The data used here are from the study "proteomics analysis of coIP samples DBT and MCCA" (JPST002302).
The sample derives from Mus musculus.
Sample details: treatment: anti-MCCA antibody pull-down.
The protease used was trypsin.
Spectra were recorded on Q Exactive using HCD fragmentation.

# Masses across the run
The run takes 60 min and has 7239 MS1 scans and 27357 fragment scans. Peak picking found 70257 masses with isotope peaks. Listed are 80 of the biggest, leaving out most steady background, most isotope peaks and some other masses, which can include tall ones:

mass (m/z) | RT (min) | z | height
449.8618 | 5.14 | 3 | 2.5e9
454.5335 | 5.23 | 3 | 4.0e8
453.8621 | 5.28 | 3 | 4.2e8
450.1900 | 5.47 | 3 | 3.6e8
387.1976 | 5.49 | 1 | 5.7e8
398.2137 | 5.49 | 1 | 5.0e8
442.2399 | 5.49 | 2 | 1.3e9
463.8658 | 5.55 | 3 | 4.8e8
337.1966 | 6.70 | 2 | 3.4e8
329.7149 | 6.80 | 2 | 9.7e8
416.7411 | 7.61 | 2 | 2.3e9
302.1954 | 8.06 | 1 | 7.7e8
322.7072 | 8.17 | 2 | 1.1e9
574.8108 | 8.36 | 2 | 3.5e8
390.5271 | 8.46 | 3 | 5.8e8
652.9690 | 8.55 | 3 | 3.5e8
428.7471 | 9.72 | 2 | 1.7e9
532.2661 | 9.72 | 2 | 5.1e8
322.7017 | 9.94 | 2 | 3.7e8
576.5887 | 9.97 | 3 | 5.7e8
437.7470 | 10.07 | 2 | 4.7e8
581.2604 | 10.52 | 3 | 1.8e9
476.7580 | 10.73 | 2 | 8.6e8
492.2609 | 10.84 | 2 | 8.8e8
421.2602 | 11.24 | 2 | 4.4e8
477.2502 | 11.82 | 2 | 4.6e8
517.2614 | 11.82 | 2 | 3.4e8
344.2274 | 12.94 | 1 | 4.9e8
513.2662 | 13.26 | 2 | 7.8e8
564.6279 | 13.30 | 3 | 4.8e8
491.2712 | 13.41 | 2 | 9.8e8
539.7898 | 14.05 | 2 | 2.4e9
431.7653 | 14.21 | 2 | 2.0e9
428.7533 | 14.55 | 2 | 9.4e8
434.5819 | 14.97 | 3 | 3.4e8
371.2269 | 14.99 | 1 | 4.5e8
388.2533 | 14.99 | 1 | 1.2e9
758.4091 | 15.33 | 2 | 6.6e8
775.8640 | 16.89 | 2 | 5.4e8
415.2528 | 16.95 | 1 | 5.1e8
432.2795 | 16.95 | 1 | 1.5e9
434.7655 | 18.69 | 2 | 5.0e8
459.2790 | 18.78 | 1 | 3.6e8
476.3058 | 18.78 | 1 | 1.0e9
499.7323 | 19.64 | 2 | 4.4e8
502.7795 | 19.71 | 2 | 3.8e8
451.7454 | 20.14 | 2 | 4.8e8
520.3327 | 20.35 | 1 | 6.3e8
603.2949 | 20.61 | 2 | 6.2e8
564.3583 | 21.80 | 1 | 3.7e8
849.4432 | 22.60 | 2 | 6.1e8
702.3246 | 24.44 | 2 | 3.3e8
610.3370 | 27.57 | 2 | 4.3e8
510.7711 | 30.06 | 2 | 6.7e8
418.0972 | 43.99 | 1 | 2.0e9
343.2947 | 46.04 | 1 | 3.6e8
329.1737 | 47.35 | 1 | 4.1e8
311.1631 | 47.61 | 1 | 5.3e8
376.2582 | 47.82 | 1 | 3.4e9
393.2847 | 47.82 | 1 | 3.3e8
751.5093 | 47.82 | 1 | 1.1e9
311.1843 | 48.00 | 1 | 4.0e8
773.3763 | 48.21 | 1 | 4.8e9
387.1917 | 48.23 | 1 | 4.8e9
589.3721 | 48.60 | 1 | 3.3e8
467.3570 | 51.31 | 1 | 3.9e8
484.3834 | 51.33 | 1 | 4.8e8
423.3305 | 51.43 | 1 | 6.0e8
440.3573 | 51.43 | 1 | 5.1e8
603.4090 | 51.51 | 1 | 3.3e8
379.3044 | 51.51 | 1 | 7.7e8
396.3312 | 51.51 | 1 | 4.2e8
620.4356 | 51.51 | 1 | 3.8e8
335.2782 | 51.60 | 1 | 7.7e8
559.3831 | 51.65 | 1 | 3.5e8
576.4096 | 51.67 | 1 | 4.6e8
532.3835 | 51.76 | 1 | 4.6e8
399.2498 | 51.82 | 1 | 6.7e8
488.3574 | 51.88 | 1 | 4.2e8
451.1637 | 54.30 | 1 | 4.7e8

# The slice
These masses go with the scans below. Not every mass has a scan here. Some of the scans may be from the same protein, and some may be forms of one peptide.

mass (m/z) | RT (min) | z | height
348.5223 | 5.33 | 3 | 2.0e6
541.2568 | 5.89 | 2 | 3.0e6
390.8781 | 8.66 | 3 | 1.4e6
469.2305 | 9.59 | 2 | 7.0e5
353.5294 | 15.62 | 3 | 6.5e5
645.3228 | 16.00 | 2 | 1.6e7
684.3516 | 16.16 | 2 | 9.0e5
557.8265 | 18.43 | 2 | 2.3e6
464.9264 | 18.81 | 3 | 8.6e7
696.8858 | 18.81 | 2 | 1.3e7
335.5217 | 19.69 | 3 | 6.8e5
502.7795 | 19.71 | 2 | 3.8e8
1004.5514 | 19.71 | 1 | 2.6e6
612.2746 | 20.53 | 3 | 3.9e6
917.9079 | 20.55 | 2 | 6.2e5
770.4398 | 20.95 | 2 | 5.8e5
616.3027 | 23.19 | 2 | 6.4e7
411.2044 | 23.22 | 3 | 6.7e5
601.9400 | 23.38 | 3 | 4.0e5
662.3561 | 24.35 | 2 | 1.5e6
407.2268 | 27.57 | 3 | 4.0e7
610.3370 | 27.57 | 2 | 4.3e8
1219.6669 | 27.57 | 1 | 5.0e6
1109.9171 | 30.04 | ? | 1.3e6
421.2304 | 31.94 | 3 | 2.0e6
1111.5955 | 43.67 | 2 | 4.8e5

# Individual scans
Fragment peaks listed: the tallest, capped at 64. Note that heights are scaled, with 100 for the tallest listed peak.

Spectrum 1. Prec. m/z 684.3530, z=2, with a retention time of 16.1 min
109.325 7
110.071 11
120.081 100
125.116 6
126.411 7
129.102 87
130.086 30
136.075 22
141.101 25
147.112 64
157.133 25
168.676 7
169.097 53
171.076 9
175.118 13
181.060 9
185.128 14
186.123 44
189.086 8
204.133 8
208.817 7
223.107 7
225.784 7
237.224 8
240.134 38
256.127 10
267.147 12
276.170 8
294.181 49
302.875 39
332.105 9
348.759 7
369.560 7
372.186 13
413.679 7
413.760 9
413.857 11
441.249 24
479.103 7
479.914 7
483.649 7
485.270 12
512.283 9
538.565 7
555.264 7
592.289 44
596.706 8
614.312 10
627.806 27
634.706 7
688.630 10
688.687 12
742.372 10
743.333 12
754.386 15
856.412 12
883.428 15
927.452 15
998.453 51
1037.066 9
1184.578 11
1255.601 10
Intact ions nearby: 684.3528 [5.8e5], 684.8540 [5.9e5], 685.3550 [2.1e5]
Candidate sequences:
1. IAK(+57.02)DEGANAFFK (0.75)
Fragment ions: y1 at 147.112, y2 at 294.181, y3 at 441.249, y4 at 512.283, y7 at 754.386, y8 at 883.428, y9 at 998.453, y10++ at 592.289, y11++ at 627.806, b2 at 185.128, b4 at 485.270, b5 at 614.312, b7 at 742.372, b8 at 856.412, b9 at 927.452, y1-H2O at 129.102, y1-NH3 at 130.086, y2-H2O at 276.170, a2 at 157.133, internal AK(+57.02)D at 372.186, imm F at 120.081

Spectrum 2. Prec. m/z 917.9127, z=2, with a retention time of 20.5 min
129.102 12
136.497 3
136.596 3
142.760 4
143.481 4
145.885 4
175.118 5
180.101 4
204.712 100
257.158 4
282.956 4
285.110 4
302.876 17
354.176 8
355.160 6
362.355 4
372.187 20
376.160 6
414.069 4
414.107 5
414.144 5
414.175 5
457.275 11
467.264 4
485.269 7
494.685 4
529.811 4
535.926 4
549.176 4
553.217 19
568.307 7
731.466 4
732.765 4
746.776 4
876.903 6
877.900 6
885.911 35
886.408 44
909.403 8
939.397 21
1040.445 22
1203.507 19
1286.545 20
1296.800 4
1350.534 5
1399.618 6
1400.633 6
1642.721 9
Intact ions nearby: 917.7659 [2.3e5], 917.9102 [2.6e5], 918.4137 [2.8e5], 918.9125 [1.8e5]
Candidate sequences:
1. KGADIM(+15.99)YTGTLDC(+57.02)W(+31.99)R (0.90)
Fragment ions: y1 at 175.118, y3 at 553.217, y7 at 939.397, y8 at 1040.445, y9 at 1203.507, y10 at 1350.534, b3 at 257.158, b4 at 372.187, b5 at 485.269, y2-NH3 at 376.160, y10-CH4SO at 1286.545, y11-CH4SO at 1399.618, y14-CH4SO at 1642.721, b4-H2O at 354.176, b4-NH3 at 355.160, b5-H2O at 467.264, b6-CH4SO at 568.307, a5 at 457.275, precursor-CH4SO++ at 885.911, precursor-CH4SO++ isotope at 886.408, y11-CH4SO isotope at 1400.633

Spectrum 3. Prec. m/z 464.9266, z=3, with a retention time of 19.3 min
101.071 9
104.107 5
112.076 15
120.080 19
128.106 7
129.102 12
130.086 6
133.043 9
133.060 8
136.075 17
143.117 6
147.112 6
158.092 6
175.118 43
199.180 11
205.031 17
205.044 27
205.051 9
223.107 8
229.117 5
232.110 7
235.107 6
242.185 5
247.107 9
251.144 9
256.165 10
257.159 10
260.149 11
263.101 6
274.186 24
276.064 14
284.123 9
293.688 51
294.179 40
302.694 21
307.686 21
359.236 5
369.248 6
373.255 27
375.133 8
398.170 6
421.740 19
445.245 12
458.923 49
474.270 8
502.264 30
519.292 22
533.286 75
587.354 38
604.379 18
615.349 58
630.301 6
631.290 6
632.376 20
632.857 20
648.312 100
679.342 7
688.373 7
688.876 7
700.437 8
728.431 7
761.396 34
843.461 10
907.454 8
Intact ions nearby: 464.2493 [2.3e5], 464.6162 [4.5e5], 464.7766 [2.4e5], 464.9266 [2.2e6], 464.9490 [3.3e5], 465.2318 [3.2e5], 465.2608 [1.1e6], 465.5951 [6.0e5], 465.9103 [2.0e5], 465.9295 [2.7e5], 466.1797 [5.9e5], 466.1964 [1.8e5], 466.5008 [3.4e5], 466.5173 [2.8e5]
Candidate sequences:
1. QYK(+42.05)GIIDC(+57.02)VVR (0.85)
Fragment ions: y1 at 175.118, y2 at 274.186, y3 at 373.255, y4 at 533.286, y5 at 648.312, y6 at 761.396, y10++ at 632.857, b4 at 519.292, b4++ at 260.149, b5 at 632.376, y1-NH3 at 158.092, y2-NH3 at 257.159, y5-H2O at 630.301, y5-NH3 at 631.290, b3-NH3 at 445.245, b4-NH3 at 502.264, b4-H2O++ at 251.144, b5-NH3 at 615.349, b5-H2O++ at 307.686, b6-NH3 at 728.431, b7-NH3 at 843.461, b7-H2O++ at 421.740, a1 at 101.071, a5 at 604.379, precursor-H2O+++ at 458.923, internal ID at 229.117, internal DC(+57.02) at 276.064, internal DC(+57.02)V at 375.133, imm C(cam) at 133.043, imm Y at 136.075

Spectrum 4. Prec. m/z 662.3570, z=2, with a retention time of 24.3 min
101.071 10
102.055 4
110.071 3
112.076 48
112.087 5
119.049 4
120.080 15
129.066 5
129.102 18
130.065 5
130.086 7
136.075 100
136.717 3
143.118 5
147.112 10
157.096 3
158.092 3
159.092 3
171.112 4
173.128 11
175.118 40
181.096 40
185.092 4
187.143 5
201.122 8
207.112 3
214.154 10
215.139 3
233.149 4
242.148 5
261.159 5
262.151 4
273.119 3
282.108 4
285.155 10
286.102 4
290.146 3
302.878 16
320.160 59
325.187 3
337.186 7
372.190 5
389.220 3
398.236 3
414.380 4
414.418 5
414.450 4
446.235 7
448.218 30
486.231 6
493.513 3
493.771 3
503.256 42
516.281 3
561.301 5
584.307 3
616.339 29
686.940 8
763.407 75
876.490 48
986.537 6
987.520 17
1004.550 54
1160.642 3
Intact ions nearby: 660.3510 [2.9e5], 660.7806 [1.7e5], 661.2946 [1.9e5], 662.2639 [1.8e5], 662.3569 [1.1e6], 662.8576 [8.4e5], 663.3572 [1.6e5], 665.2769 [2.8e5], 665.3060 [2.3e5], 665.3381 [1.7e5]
Candidate sequences:
1. YK(+27.99)QIFLGGVDR (0.90)
Fragment ions: y1 at 175.118, y2 at 290.146, y4 at 446.235, y5 at 503.256, y6 at 616.339, y7 at 763.407, y8 at 876.490, y9 at 1004.550, y10 at 1160.642, b2 at 320.160, b3 at 448.218, b4 at 561.301, y1-NH3 at 158.092, y2-NH3 at 273.119, y3-NH3 at 372.190, y5-NH3 at 486.231, y9-H2O at 986.537, y9-NH3 at 987.520, y9-H2O++ at 493.771, internal GV-CO at 129.102, internal LG-CO at 143.118, internal GV at 157.096, internal LG at 171.112, internal QI-CO at 214.154, internal QI at 242.148, internal IF at 261.159, internal K(+27.99)Q at 285.155, internal QIF at 389.220, internal K(+27.99)QI at 398.236, imm Q at 101.071, imm R-NH3 at 112.087, imm F at 120.080, imm Y at 136.075

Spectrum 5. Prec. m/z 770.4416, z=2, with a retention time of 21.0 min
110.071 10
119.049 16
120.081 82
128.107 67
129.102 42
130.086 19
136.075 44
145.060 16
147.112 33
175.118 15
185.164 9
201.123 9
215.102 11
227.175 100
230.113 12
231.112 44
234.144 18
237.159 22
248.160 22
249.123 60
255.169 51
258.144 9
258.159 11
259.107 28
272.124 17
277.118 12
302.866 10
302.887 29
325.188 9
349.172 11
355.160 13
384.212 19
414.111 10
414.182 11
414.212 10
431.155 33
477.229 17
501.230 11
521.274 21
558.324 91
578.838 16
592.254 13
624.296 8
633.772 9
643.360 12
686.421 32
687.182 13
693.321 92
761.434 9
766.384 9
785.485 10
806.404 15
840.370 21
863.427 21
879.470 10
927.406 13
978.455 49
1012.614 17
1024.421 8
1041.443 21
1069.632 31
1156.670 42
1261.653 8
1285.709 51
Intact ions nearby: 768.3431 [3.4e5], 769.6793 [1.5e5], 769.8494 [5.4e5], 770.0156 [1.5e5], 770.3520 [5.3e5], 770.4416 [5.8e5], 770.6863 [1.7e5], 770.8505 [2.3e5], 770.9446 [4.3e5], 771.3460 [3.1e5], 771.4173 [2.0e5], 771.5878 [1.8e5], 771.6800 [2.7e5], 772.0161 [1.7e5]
Candidate sequences:
1. (+27.99)-LLESGGGLVKPGGSLK (0.75)
Fragment ions: y1 at 147.112, y6 at 558.324, y7 at 686.421, y8 at 785.485, y11 at 1012.614, y12 at 1069.632, y13 at 1156.670, y13++ at 578.838, y14 at 1285.709, y14++ at 643.360, b2 at 255.169, b3 at 384.212, y1-H2O at 129.102, y1-NH3 at 130.086, b2-H2O at 237.159, b7-H2O at 624.296, a2 at 227.175, precursor-H2O++ at 761.434, internal GSL at 258.144

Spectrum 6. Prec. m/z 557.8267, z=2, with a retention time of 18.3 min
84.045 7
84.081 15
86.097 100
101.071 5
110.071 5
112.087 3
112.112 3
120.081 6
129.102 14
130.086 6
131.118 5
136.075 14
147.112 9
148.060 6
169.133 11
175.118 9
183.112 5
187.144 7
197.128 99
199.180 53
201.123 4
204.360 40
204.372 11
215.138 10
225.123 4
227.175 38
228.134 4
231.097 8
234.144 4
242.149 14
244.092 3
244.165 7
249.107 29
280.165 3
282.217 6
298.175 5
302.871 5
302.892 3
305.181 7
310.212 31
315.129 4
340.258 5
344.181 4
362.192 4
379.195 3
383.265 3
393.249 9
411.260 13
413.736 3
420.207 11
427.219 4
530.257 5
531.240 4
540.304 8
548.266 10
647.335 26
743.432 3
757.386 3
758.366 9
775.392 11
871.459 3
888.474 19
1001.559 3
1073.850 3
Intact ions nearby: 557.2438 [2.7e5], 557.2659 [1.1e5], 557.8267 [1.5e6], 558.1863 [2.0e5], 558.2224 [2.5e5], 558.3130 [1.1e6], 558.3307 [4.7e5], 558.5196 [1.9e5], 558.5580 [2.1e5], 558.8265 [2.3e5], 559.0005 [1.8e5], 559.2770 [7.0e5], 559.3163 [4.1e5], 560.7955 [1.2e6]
Candidate sequences:
1. LLLQVQAS(+27.99)SK (0.85)
Fragment ions: y1 at 147.112, y2 at 234.144, y4 at 420.207, y5 at 548.266, y6 at 647.335, y7 at 775.392, y8 at 888.474, y9 at 1001.559, b2 at 227.175, b3 at 340.258, y1-H2O at 129.102, y1-NH3 at 130.086, y5-H2O at 530.257, y5-NH3 at 531.240, y7-H2O at 757.386, y7-NH3 at 758.366, y7-H2O++ at 379.195, a2 at 199.180, internal QV at 228.134, internal LQ at 242.149, internal QAS(+27.99) at 315.129, imm Q-NH3 at 84.045, imm K-NH3 at 84.081, imm L/I at 86.097, imm Q at 101.071

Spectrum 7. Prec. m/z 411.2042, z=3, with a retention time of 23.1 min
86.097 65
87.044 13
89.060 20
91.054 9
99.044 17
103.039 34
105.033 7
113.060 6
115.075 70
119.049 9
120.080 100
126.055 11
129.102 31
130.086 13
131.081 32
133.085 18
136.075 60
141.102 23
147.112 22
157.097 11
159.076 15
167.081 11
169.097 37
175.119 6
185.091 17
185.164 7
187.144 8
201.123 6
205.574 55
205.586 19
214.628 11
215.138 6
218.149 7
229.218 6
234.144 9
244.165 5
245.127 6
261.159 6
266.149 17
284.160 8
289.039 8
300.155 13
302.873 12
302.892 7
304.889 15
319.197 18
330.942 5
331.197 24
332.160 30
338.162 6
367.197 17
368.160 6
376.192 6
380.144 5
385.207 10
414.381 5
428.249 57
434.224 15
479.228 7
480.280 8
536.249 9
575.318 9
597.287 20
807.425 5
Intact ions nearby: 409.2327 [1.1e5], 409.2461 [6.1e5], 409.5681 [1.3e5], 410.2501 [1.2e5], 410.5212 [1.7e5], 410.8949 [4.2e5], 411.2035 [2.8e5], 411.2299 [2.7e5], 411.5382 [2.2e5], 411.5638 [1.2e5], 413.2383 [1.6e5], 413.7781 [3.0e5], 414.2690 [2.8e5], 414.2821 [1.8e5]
Candidate sequences:
1. (+26.02)-AAYFGVYDTAK (0.85)
Fragment ions: y1 at 147.112, y2 at 218.149, y3 at 319.197, y4 at 434.224, y5 at 597.287, b2 at 169.097, b3 at 332.160, b4 at 479.228, b5 at 536.249, y1-H2O at 129.102, y1-NH3 at 130.086, y2-NH3 at 201.123, a2 at 141.102, internal YFG at 368.160, internal YDT at 380.144, imm F at 120.080, imm Y at 136.075

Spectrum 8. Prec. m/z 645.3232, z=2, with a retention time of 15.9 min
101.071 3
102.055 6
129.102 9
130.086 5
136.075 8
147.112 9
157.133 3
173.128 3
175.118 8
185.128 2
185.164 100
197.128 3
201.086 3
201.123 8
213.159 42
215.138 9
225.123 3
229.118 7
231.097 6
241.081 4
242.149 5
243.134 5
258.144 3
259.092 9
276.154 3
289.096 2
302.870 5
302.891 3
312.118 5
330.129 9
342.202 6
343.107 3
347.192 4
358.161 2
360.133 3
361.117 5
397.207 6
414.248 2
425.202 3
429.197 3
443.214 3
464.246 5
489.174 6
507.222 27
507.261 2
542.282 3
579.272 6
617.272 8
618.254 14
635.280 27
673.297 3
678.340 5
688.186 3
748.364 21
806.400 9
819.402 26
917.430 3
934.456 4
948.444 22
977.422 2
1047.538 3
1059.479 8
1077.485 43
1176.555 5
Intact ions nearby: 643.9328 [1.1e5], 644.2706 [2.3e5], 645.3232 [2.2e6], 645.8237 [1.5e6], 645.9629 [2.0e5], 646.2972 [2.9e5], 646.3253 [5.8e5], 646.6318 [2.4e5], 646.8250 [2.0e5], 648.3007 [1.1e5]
Candidate sequences:
1. LVEEAIQC(+57.02)AEK (0.99)
Fragment ions: y1 at 147.112, y2 at 276.154, y3 at 347.192, y4 at 507.222, y5 at 635.280, y6 at 748.364, y7 at 819.402, y8 at 948.444, y9 at 1077.485, y10 at 1176.555, b2 at 213.159, b3 at 342.202, b5 at 542.282, y1-H2O at 129.102, y1-NH3 at 130.086, y2-H2O at 258.144, y5-H2O at 617.272, y5-NH3 at 618.254, y9-H2O at 1059.479, a2 at 185.164, internal AI-CO at 157.133, internal AI at 185.128, internal EA at 201.086, internal VE-CO at 201.123, internal VE at 229.118, internal EE-CO at 231.097, internal EE-H2O at 241.081, internal IQ at 242.149, internal EE at 259.092, internal QC(+57.02) at 289.096, internal EEA-H2O at 312.118, internal EEA at 330.129, internal C(+57.02)AE-H2O at 343.107, internal VEE at 358.161, internal QC(+57.02)A at 360.133, internal C(+57.02)AE at 361.117, internal VEEA at 429.197, internal EEAI at 443.214, internal QC(+57.02)AE at 489.174, imm Q at 101.071, imm E at 102.055

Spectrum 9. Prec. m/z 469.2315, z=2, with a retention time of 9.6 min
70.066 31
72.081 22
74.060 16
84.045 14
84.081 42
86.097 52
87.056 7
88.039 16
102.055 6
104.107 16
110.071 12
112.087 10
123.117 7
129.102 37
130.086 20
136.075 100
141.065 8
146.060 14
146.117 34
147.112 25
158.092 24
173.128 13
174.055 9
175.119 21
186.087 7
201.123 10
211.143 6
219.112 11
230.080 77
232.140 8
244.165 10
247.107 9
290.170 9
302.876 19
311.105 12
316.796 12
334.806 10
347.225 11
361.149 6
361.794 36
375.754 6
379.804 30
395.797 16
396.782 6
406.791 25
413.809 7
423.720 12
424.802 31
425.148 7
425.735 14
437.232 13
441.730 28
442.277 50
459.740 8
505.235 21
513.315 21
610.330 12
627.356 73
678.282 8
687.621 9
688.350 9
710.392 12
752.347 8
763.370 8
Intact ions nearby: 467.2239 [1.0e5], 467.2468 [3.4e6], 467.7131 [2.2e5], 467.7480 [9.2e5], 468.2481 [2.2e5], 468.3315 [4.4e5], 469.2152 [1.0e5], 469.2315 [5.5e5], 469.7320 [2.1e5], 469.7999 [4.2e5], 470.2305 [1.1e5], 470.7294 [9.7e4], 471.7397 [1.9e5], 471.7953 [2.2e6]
Candidate sequences:
1. YM(+15.99)NAPLGR (0.99)
Fragment ions: y1 at 175.119, y2 at 232.140, y4 at 442.277, y5 at 513.315, y6 at 627.356, b2 at 311.105, b3 at 425.148, y1-NH3 at 158.092, y6-NH3 at 610.330, y7-CH4SO at 710.392, b2-CH4SO at 247.107, b3-CH4SO at 361.149, precursor-CH4SO++ at 437.232, imm P at 70.066, imm L/I at 86.097, imm N at 87.056, imm R-NH3 at 112.087, imm Y at 136.075

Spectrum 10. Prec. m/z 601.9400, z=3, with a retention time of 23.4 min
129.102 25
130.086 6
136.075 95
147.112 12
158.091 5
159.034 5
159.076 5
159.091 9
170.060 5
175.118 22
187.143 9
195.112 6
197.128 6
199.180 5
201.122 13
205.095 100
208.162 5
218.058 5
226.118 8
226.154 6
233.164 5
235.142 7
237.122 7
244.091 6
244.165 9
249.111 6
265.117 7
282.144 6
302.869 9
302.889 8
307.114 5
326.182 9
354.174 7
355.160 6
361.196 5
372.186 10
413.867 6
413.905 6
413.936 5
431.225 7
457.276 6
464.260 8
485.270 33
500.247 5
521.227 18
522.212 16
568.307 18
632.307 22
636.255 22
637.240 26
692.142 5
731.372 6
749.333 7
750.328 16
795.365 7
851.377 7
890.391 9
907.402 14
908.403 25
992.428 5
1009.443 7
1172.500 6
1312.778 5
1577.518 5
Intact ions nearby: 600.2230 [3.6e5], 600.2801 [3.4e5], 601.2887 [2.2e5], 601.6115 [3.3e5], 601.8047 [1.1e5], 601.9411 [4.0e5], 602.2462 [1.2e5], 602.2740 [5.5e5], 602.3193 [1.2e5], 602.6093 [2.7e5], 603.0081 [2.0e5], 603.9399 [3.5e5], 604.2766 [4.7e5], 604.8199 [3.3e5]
Candidate sequences: unknown

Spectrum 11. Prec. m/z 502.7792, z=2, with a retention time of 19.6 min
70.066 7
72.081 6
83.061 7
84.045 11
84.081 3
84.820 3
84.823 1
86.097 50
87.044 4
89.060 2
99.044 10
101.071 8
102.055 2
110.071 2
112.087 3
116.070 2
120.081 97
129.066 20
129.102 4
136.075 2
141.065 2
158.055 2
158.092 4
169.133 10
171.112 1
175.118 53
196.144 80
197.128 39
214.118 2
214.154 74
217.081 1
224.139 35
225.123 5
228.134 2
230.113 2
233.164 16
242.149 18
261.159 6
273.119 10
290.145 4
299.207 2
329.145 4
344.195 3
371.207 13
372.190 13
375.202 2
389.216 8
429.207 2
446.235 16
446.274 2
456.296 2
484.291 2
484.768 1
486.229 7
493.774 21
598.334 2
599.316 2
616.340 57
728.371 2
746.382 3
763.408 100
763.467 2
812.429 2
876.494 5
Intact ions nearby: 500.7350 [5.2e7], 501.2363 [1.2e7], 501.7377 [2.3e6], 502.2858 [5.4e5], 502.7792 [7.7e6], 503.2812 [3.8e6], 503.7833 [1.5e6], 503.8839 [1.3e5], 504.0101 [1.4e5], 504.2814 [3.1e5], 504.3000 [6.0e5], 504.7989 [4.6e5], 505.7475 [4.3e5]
Against scan 4, the neutral mass is about 319.16 Da lighter. Recurring here: scan 4's y1, y2, y4, y7 and y8. Moved by the same mass: scan 4's b4 to 242.149 (b2 here).
Candidate sequences:
1. QIFLGGVDR (0.99)
Fragment ions: y1 at 175.118, y2 at 290.145, y4 at 446.235, y7 at 763.408, y8 at 876.494, b2 at 242.149, b3 at 389.216, b6 at 616.340, y1-NH3 at 158.092, y2-NH3 at 273.119, y4-NH3 at 429.207, y5-NH3 at 486.229, y7-NH3 at 746.382, b2-H2O at 224.139, b2-NH3 at 225.123, b3-H2O at 371.207, b3-NH3 at 372.190, b4-H2O at 484.291, b6-H2O at 598.334, b6-NH3 at 599.316, b8-H2O at 812.429, a1 at 101.071, a2 at 214.154, precursor-H2O++ at 493.774, internal LG at 171.112, internal GGV at 214.118, internal LGG at 228.134, internal IF-CO at 233.164, internal IF at 261.159, internal GGVD at 329.145, internal FLGG at 375.202, imm V at 72.081, imm Q-NH3 at 84.045, imm L/I at 86.097, imm R-NH3 at 112.087, imm F at 120.081

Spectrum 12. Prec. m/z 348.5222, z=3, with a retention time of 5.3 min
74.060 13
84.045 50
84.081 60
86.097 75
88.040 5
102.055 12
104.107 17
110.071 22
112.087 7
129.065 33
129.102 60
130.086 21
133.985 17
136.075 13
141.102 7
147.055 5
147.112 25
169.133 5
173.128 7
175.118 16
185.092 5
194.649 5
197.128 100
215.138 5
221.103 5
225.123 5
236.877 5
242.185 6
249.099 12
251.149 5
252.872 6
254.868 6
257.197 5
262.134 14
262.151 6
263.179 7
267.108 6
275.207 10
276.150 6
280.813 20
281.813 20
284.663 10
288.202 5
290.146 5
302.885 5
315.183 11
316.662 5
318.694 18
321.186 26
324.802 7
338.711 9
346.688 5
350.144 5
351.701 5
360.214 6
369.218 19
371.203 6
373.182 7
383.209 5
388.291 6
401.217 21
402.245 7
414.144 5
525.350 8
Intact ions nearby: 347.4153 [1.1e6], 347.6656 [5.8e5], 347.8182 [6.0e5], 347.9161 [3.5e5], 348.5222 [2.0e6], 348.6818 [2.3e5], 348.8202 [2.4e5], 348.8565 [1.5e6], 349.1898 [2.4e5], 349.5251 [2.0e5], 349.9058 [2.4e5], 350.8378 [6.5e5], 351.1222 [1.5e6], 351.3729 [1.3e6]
Candidate sequences:
1. EIM(+15.99)EHIKK (0.99)
Fragment ions: y1 at 147.112, y1++ at 74.060, y2 at 275.207, y3 at 388.291, y3++ at 194.649, y4 at 525.350, y4++ at 263.179, y6++ at 401.217, y1-H2O at 129.102, y1-NH3 at 130.086, y2-H2O at 257.197, y5-H2O++ at 318.694, y6-CH4SO++ at 369.218, b2-H2O at 225.123, a1 at 102.055, a2 at 215.138, internal M(+15.99)EH at 414.144, imm E-H2O at 84.045, imm K-NH3 at 84.081, imm L/I at 86.097, imm H at 110.071

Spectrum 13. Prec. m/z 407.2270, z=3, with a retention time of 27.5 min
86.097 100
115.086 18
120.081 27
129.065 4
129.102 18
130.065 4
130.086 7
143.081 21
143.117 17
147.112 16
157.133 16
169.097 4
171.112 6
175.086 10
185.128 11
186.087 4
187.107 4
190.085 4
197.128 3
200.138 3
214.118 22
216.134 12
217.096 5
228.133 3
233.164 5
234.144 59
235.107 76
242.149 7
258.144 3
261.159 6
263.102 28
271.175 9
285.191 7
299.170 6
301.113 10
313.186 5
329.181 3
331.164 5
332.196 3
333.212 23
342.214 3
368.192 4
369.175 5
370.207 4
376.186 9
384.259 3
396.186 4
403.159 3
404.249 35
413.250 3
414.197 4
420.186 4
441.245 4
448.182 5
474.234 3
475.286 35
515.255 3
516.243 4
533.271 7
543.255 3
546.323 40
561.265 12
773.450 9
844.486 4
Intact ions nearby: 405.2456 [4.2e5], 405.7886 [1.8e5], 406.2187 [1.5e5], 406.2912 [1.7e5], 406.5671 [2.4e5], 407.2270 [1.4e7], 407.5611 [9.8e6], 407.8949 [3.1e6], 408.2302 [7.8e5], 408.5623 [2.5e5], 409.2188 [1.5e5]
Candidate sequences:
1. DFLAGGIAAAVSK (0.99)
Fragment ions: y1 at 147.112, y2 at 234.144, y3 at 333.212, y4 at 404.249, y5 at 475.286, y6 at 546.323, y9 at 773.450, y10 at 844.486, b2 at 263.102, b3 at 376.186, b6 at 561.265, y1-H2O at 129.102, y1-NH3 at 130.086, y2-H2O at 216.134, b6-H2O at 543.255, a2 at 235.107, a6 at 533.271, internal AA-CO at 115.086, internal AG at 129.065, internal AA at 143.081, internal GI-CO at 143.117, internal LA-CO at 157.133, internal VS-H2O at 169.097, internal GI at 171.112, internal LA at 185.128, internal AGG at 186.087, internal VS at 187.107, internal AAA at 214.118, internal GGI at 228.133, internal FL-CO at 233.164, internal LAG at 242.149, internal AVS at 258.144, internal FL at 261.159, internal LAGG at 299.170, internal GIAA at 313.186, internal AAVS at 329.181, internal FLA at 332.196, imm L/I at 86.097, imm F at 120.081

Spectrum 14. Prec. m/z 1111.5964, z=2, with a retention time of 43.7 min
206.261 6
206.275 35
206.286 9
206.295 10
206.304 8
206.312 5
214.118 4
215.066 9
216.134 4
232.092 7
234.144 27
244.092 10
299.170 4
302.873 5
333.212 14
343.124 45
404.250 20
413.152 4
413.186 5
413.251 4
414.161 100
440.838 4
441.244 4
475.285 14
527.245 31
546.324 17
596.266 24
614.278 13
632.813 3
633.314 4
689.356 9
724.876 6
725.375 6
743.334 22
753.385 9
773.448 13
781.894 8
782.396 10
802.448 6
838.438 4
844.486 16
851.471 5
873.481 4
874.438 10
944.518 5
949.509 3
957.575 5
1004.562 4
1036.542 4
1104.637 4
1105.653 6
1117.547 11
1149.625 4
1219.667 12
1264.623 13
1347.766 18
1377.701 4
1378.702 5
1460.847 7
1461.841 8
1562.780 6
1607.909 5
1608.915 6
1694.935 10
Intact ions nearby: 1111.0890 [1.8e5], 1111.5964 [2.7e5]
Relative to scan 13, this peptide measures about 1002.52 Da heavier. Recurring here: scan 13's y2, y3, y4, y5, y6, y9 and y10. Moved by the same mass: that scan's b3 to 1378.702 (b12 here).
Candidate sequences:
1. (+43.01)-GDQALSFLKDFLAGGIAAAVSK (0.55)
Fragment ions: y2 at 234.144, y3 at 333.212, y4 at 404.250, y5 at 475.285, y6 at 546.324, y9 at 773.448, y10 at 844.486, y11 at 957.575, y12 at 1104.637, y13 at 1219.667, y14 at 1347.766, y15 at 1460.847, y16 at 1607.909, y17 at 1694.935, b11++ at 633.314, b12 at 1378.702, b13++ at 725.375, b15++ at 782.396, b17++ at 874.438, y2-H2O at 216.134, internal AAA at 214.118, internal LAGG at 299.170, y15 isotope at 1461.841, y16 isotope at 1608.915

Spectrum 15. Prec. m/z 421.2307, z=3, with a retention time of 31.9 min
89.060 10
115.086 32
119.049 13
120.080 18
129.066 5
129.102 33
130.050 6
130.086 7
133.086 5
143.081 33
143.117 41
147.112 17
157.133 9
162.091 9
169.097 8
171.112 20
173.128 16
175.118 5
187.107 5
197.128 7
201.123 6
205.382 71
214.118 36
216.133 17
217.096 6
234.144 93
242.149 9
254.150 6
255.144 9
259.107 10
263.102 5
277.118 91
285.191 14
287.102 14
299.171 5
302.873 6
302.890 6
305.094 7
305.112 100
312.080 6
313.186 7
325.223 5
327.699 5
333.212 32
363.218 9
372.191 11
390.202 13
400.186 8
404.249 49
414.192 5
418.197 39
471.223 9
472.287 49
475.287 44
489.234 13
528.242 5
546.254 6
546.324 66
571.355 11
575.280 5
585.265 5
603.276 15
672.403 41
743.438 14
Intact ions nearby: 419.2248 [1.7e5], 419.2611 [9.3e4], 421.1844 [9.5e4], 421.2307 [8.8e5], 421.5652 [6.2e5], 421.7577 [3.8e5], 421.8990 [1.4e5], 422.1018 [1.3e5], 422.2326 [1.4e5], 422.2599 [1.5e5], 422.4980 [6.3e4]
Compared with scan 13, the neutral mass is about 42.01 Da heavier. The peaks in common include scan 13's y1, y2, y3, y4, y5 and y6. Shifted by that mass: scan 13's b2 to 305.112, b3 to 418.197, b6 to 603.276.
Candidate sequences:
1. (+42.01)-DFLAGGIAAAVSK (0.75)
Fragment ions: y1 at 147.112, y2 at 234.144, y3 at 333.212, y4 at 404.249, y5 at 475.287, y6 at 546.324, b2 at 305.112, b3 at 418.197, b4 at 489.234, b5 at 546.254, b6 at 603.276, y1-H2O at 129.102, y1-NH3 at 130.086, y2-H2O at 216.133, b2-H2O at 287.102, b3-H2O at 400.186, b4-H2O at 471.223, b5-H2O at 528.242, b6-H2O at 585.265, a1 at 130.050, a2 at 277.118, a3 at 390.202, a6 at 575.280, internal AA-CO at 115.086, internal AG at 129.066, internal AA at 143.081, internal GI-CO at 143.117, internal VS-H2O at 169.097, internal GI at 171.112, internal VS at 187.107, internal AAA at 214.118, internal LAG at 242.149, internal LAGG at 299.171, internal GIAA at 313.186, imm F at 120.080

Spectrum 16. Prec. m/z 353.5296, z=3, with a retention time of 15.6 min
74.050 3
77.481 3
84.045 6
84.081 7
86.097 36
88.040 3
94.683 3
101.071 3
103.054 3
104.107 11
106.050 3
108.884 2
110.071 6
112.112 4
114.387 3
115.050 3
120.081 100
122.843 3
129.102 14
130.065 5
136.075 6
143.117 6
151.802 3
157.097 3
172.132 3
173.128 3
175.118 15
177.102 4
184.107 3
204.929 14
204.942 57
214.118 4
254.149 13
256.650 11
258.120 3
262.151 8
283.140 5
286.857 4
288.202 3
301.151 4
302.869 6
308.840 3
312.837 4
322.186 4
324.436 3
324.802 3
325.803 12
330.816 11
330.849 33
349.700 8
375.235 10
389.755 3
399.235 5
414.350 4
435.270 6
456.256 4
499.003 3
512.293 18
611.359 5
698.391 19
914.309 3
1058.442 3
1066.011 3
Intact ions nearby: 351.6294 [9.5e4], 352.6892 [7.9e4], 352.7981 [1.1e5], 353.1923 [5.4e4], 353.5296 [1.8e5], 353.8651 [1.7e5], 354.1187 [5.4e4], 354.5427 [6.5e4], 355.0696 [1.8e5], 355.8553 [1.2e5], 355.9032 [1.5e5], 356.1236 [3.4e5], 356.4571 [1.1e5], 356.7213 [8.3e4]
Candidate sequences:
1. FGGVSVHLSR (0.99)
Fragment ions: y1 at 175.118, y2 at 262.151, y3 at 375.235, y4 at 512.293, y4++ at 256.650, y5 at 611.359, y6 at 698.391, y6++ at 349.700, y7++ at 399.235, y9++ at 456.256, a2 at 177.102, internal GG at 115.050, internal GV-CO at 129.102, internal GV at 157.097, internal GGV at 214.118, internal GGVS at 301.151, imm L/I at 86.097, imm H at 110.071, imm F at 120.081

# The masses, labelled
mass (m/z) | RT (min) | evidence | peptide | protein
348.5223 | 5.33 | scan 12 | EIM(+15.99)EHIKK | Mrps25
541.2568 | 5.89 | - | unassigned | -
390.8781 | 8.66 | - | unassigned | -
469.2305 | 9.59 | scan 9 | YM(+15.99)NAPLGR | Ucp3
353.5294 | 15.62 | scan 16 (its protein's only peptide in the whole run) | FGGVSVHLSR | Nudt6 (rests on one peptide)
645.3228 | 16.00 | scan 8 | LVEEAIQC(+57.02)AEK | Echs1
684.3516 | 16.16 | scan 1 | IAK(+57.02)DEGANAFFK (uncertain) | Slc25a4, if the peptide is right
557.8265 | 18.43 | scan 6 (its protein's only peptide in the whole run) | LLLQVQAS(+27.99)SK | Slc25a31 (rests on one peptide)
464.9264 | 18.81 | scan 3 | QYK(+42.05)GIIDC(+57.02)VVR | Slc25a4 (or a close relative)
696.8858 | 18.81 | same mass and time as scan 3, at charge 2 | QYK(+42.05)GIIDC(+57.02)VVR | Slc25a4 (or a close relative)
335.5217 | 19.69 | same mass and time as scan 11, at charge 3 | QIFLGGVDR | Slc25a4
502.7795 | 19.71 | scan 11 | QIFLGGVDR | Slc25a4
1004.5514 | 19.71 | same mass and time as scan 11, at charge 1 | QIFLGGVDR | Slc25a4
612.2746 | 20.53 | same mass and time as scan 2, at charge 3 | KGADIM(+15.99)YTGTLDC(+57.02)W(+31.99)R | Slc25a4
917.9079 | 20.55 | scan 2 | KGADIM(+15.99)YTGTLDC(+57.02)W(+31.99)R | Slc25a4
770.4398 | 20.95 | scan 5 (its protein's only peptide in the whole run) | (+27.99)-LLESGGGLVKPGGSLK (uncertain) | EP3-1VH, if the peptide is right (rests on one peptide)
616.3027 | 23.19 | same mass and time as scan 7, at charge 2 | (+26.02)-AAYFGVYDTAK | Slc25a4
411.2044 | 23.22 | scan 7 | (+26.02)-AAYFGVYDTAK | Slc25a4
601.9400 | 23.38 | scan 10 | unassigned | -
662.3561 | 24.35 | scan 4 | YK(+27.99)QIFLGGVDR | Slc25a4
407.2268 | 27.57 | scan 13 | DFLAGGIAAAVSK | Slc25a4
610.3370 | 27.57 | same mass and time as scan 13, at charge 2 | DFLAGGIAAAVSK | Slc25a4
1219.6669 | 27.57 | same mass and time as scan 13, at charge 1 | DFLAGGIAAAVSK | Slc25a4
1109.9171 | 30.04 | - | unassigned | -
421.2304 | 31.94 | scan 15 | (+42.01)-DFLAGGIAAAVSK (uncertain) | Slc25a4, if the peptide is right
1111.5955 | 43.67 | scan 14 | (+43.01)-GDQALSFLKDFLAGGIAAAVSK (uncertain) | Slc25a4, if the peptide is right

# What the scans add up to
- Scans 2, 3, 4, 7, 11 and 13: 6 peptides of ADP/ATP translocase 1 (Slc25a4, P48962). These scans cover residues 11-23, 50-60, 95-105, 189-199 and 245-259 of its 298 residues. 1 of the peptides could also come from a close relative. Scans 1, 14 and 15 may belong here too.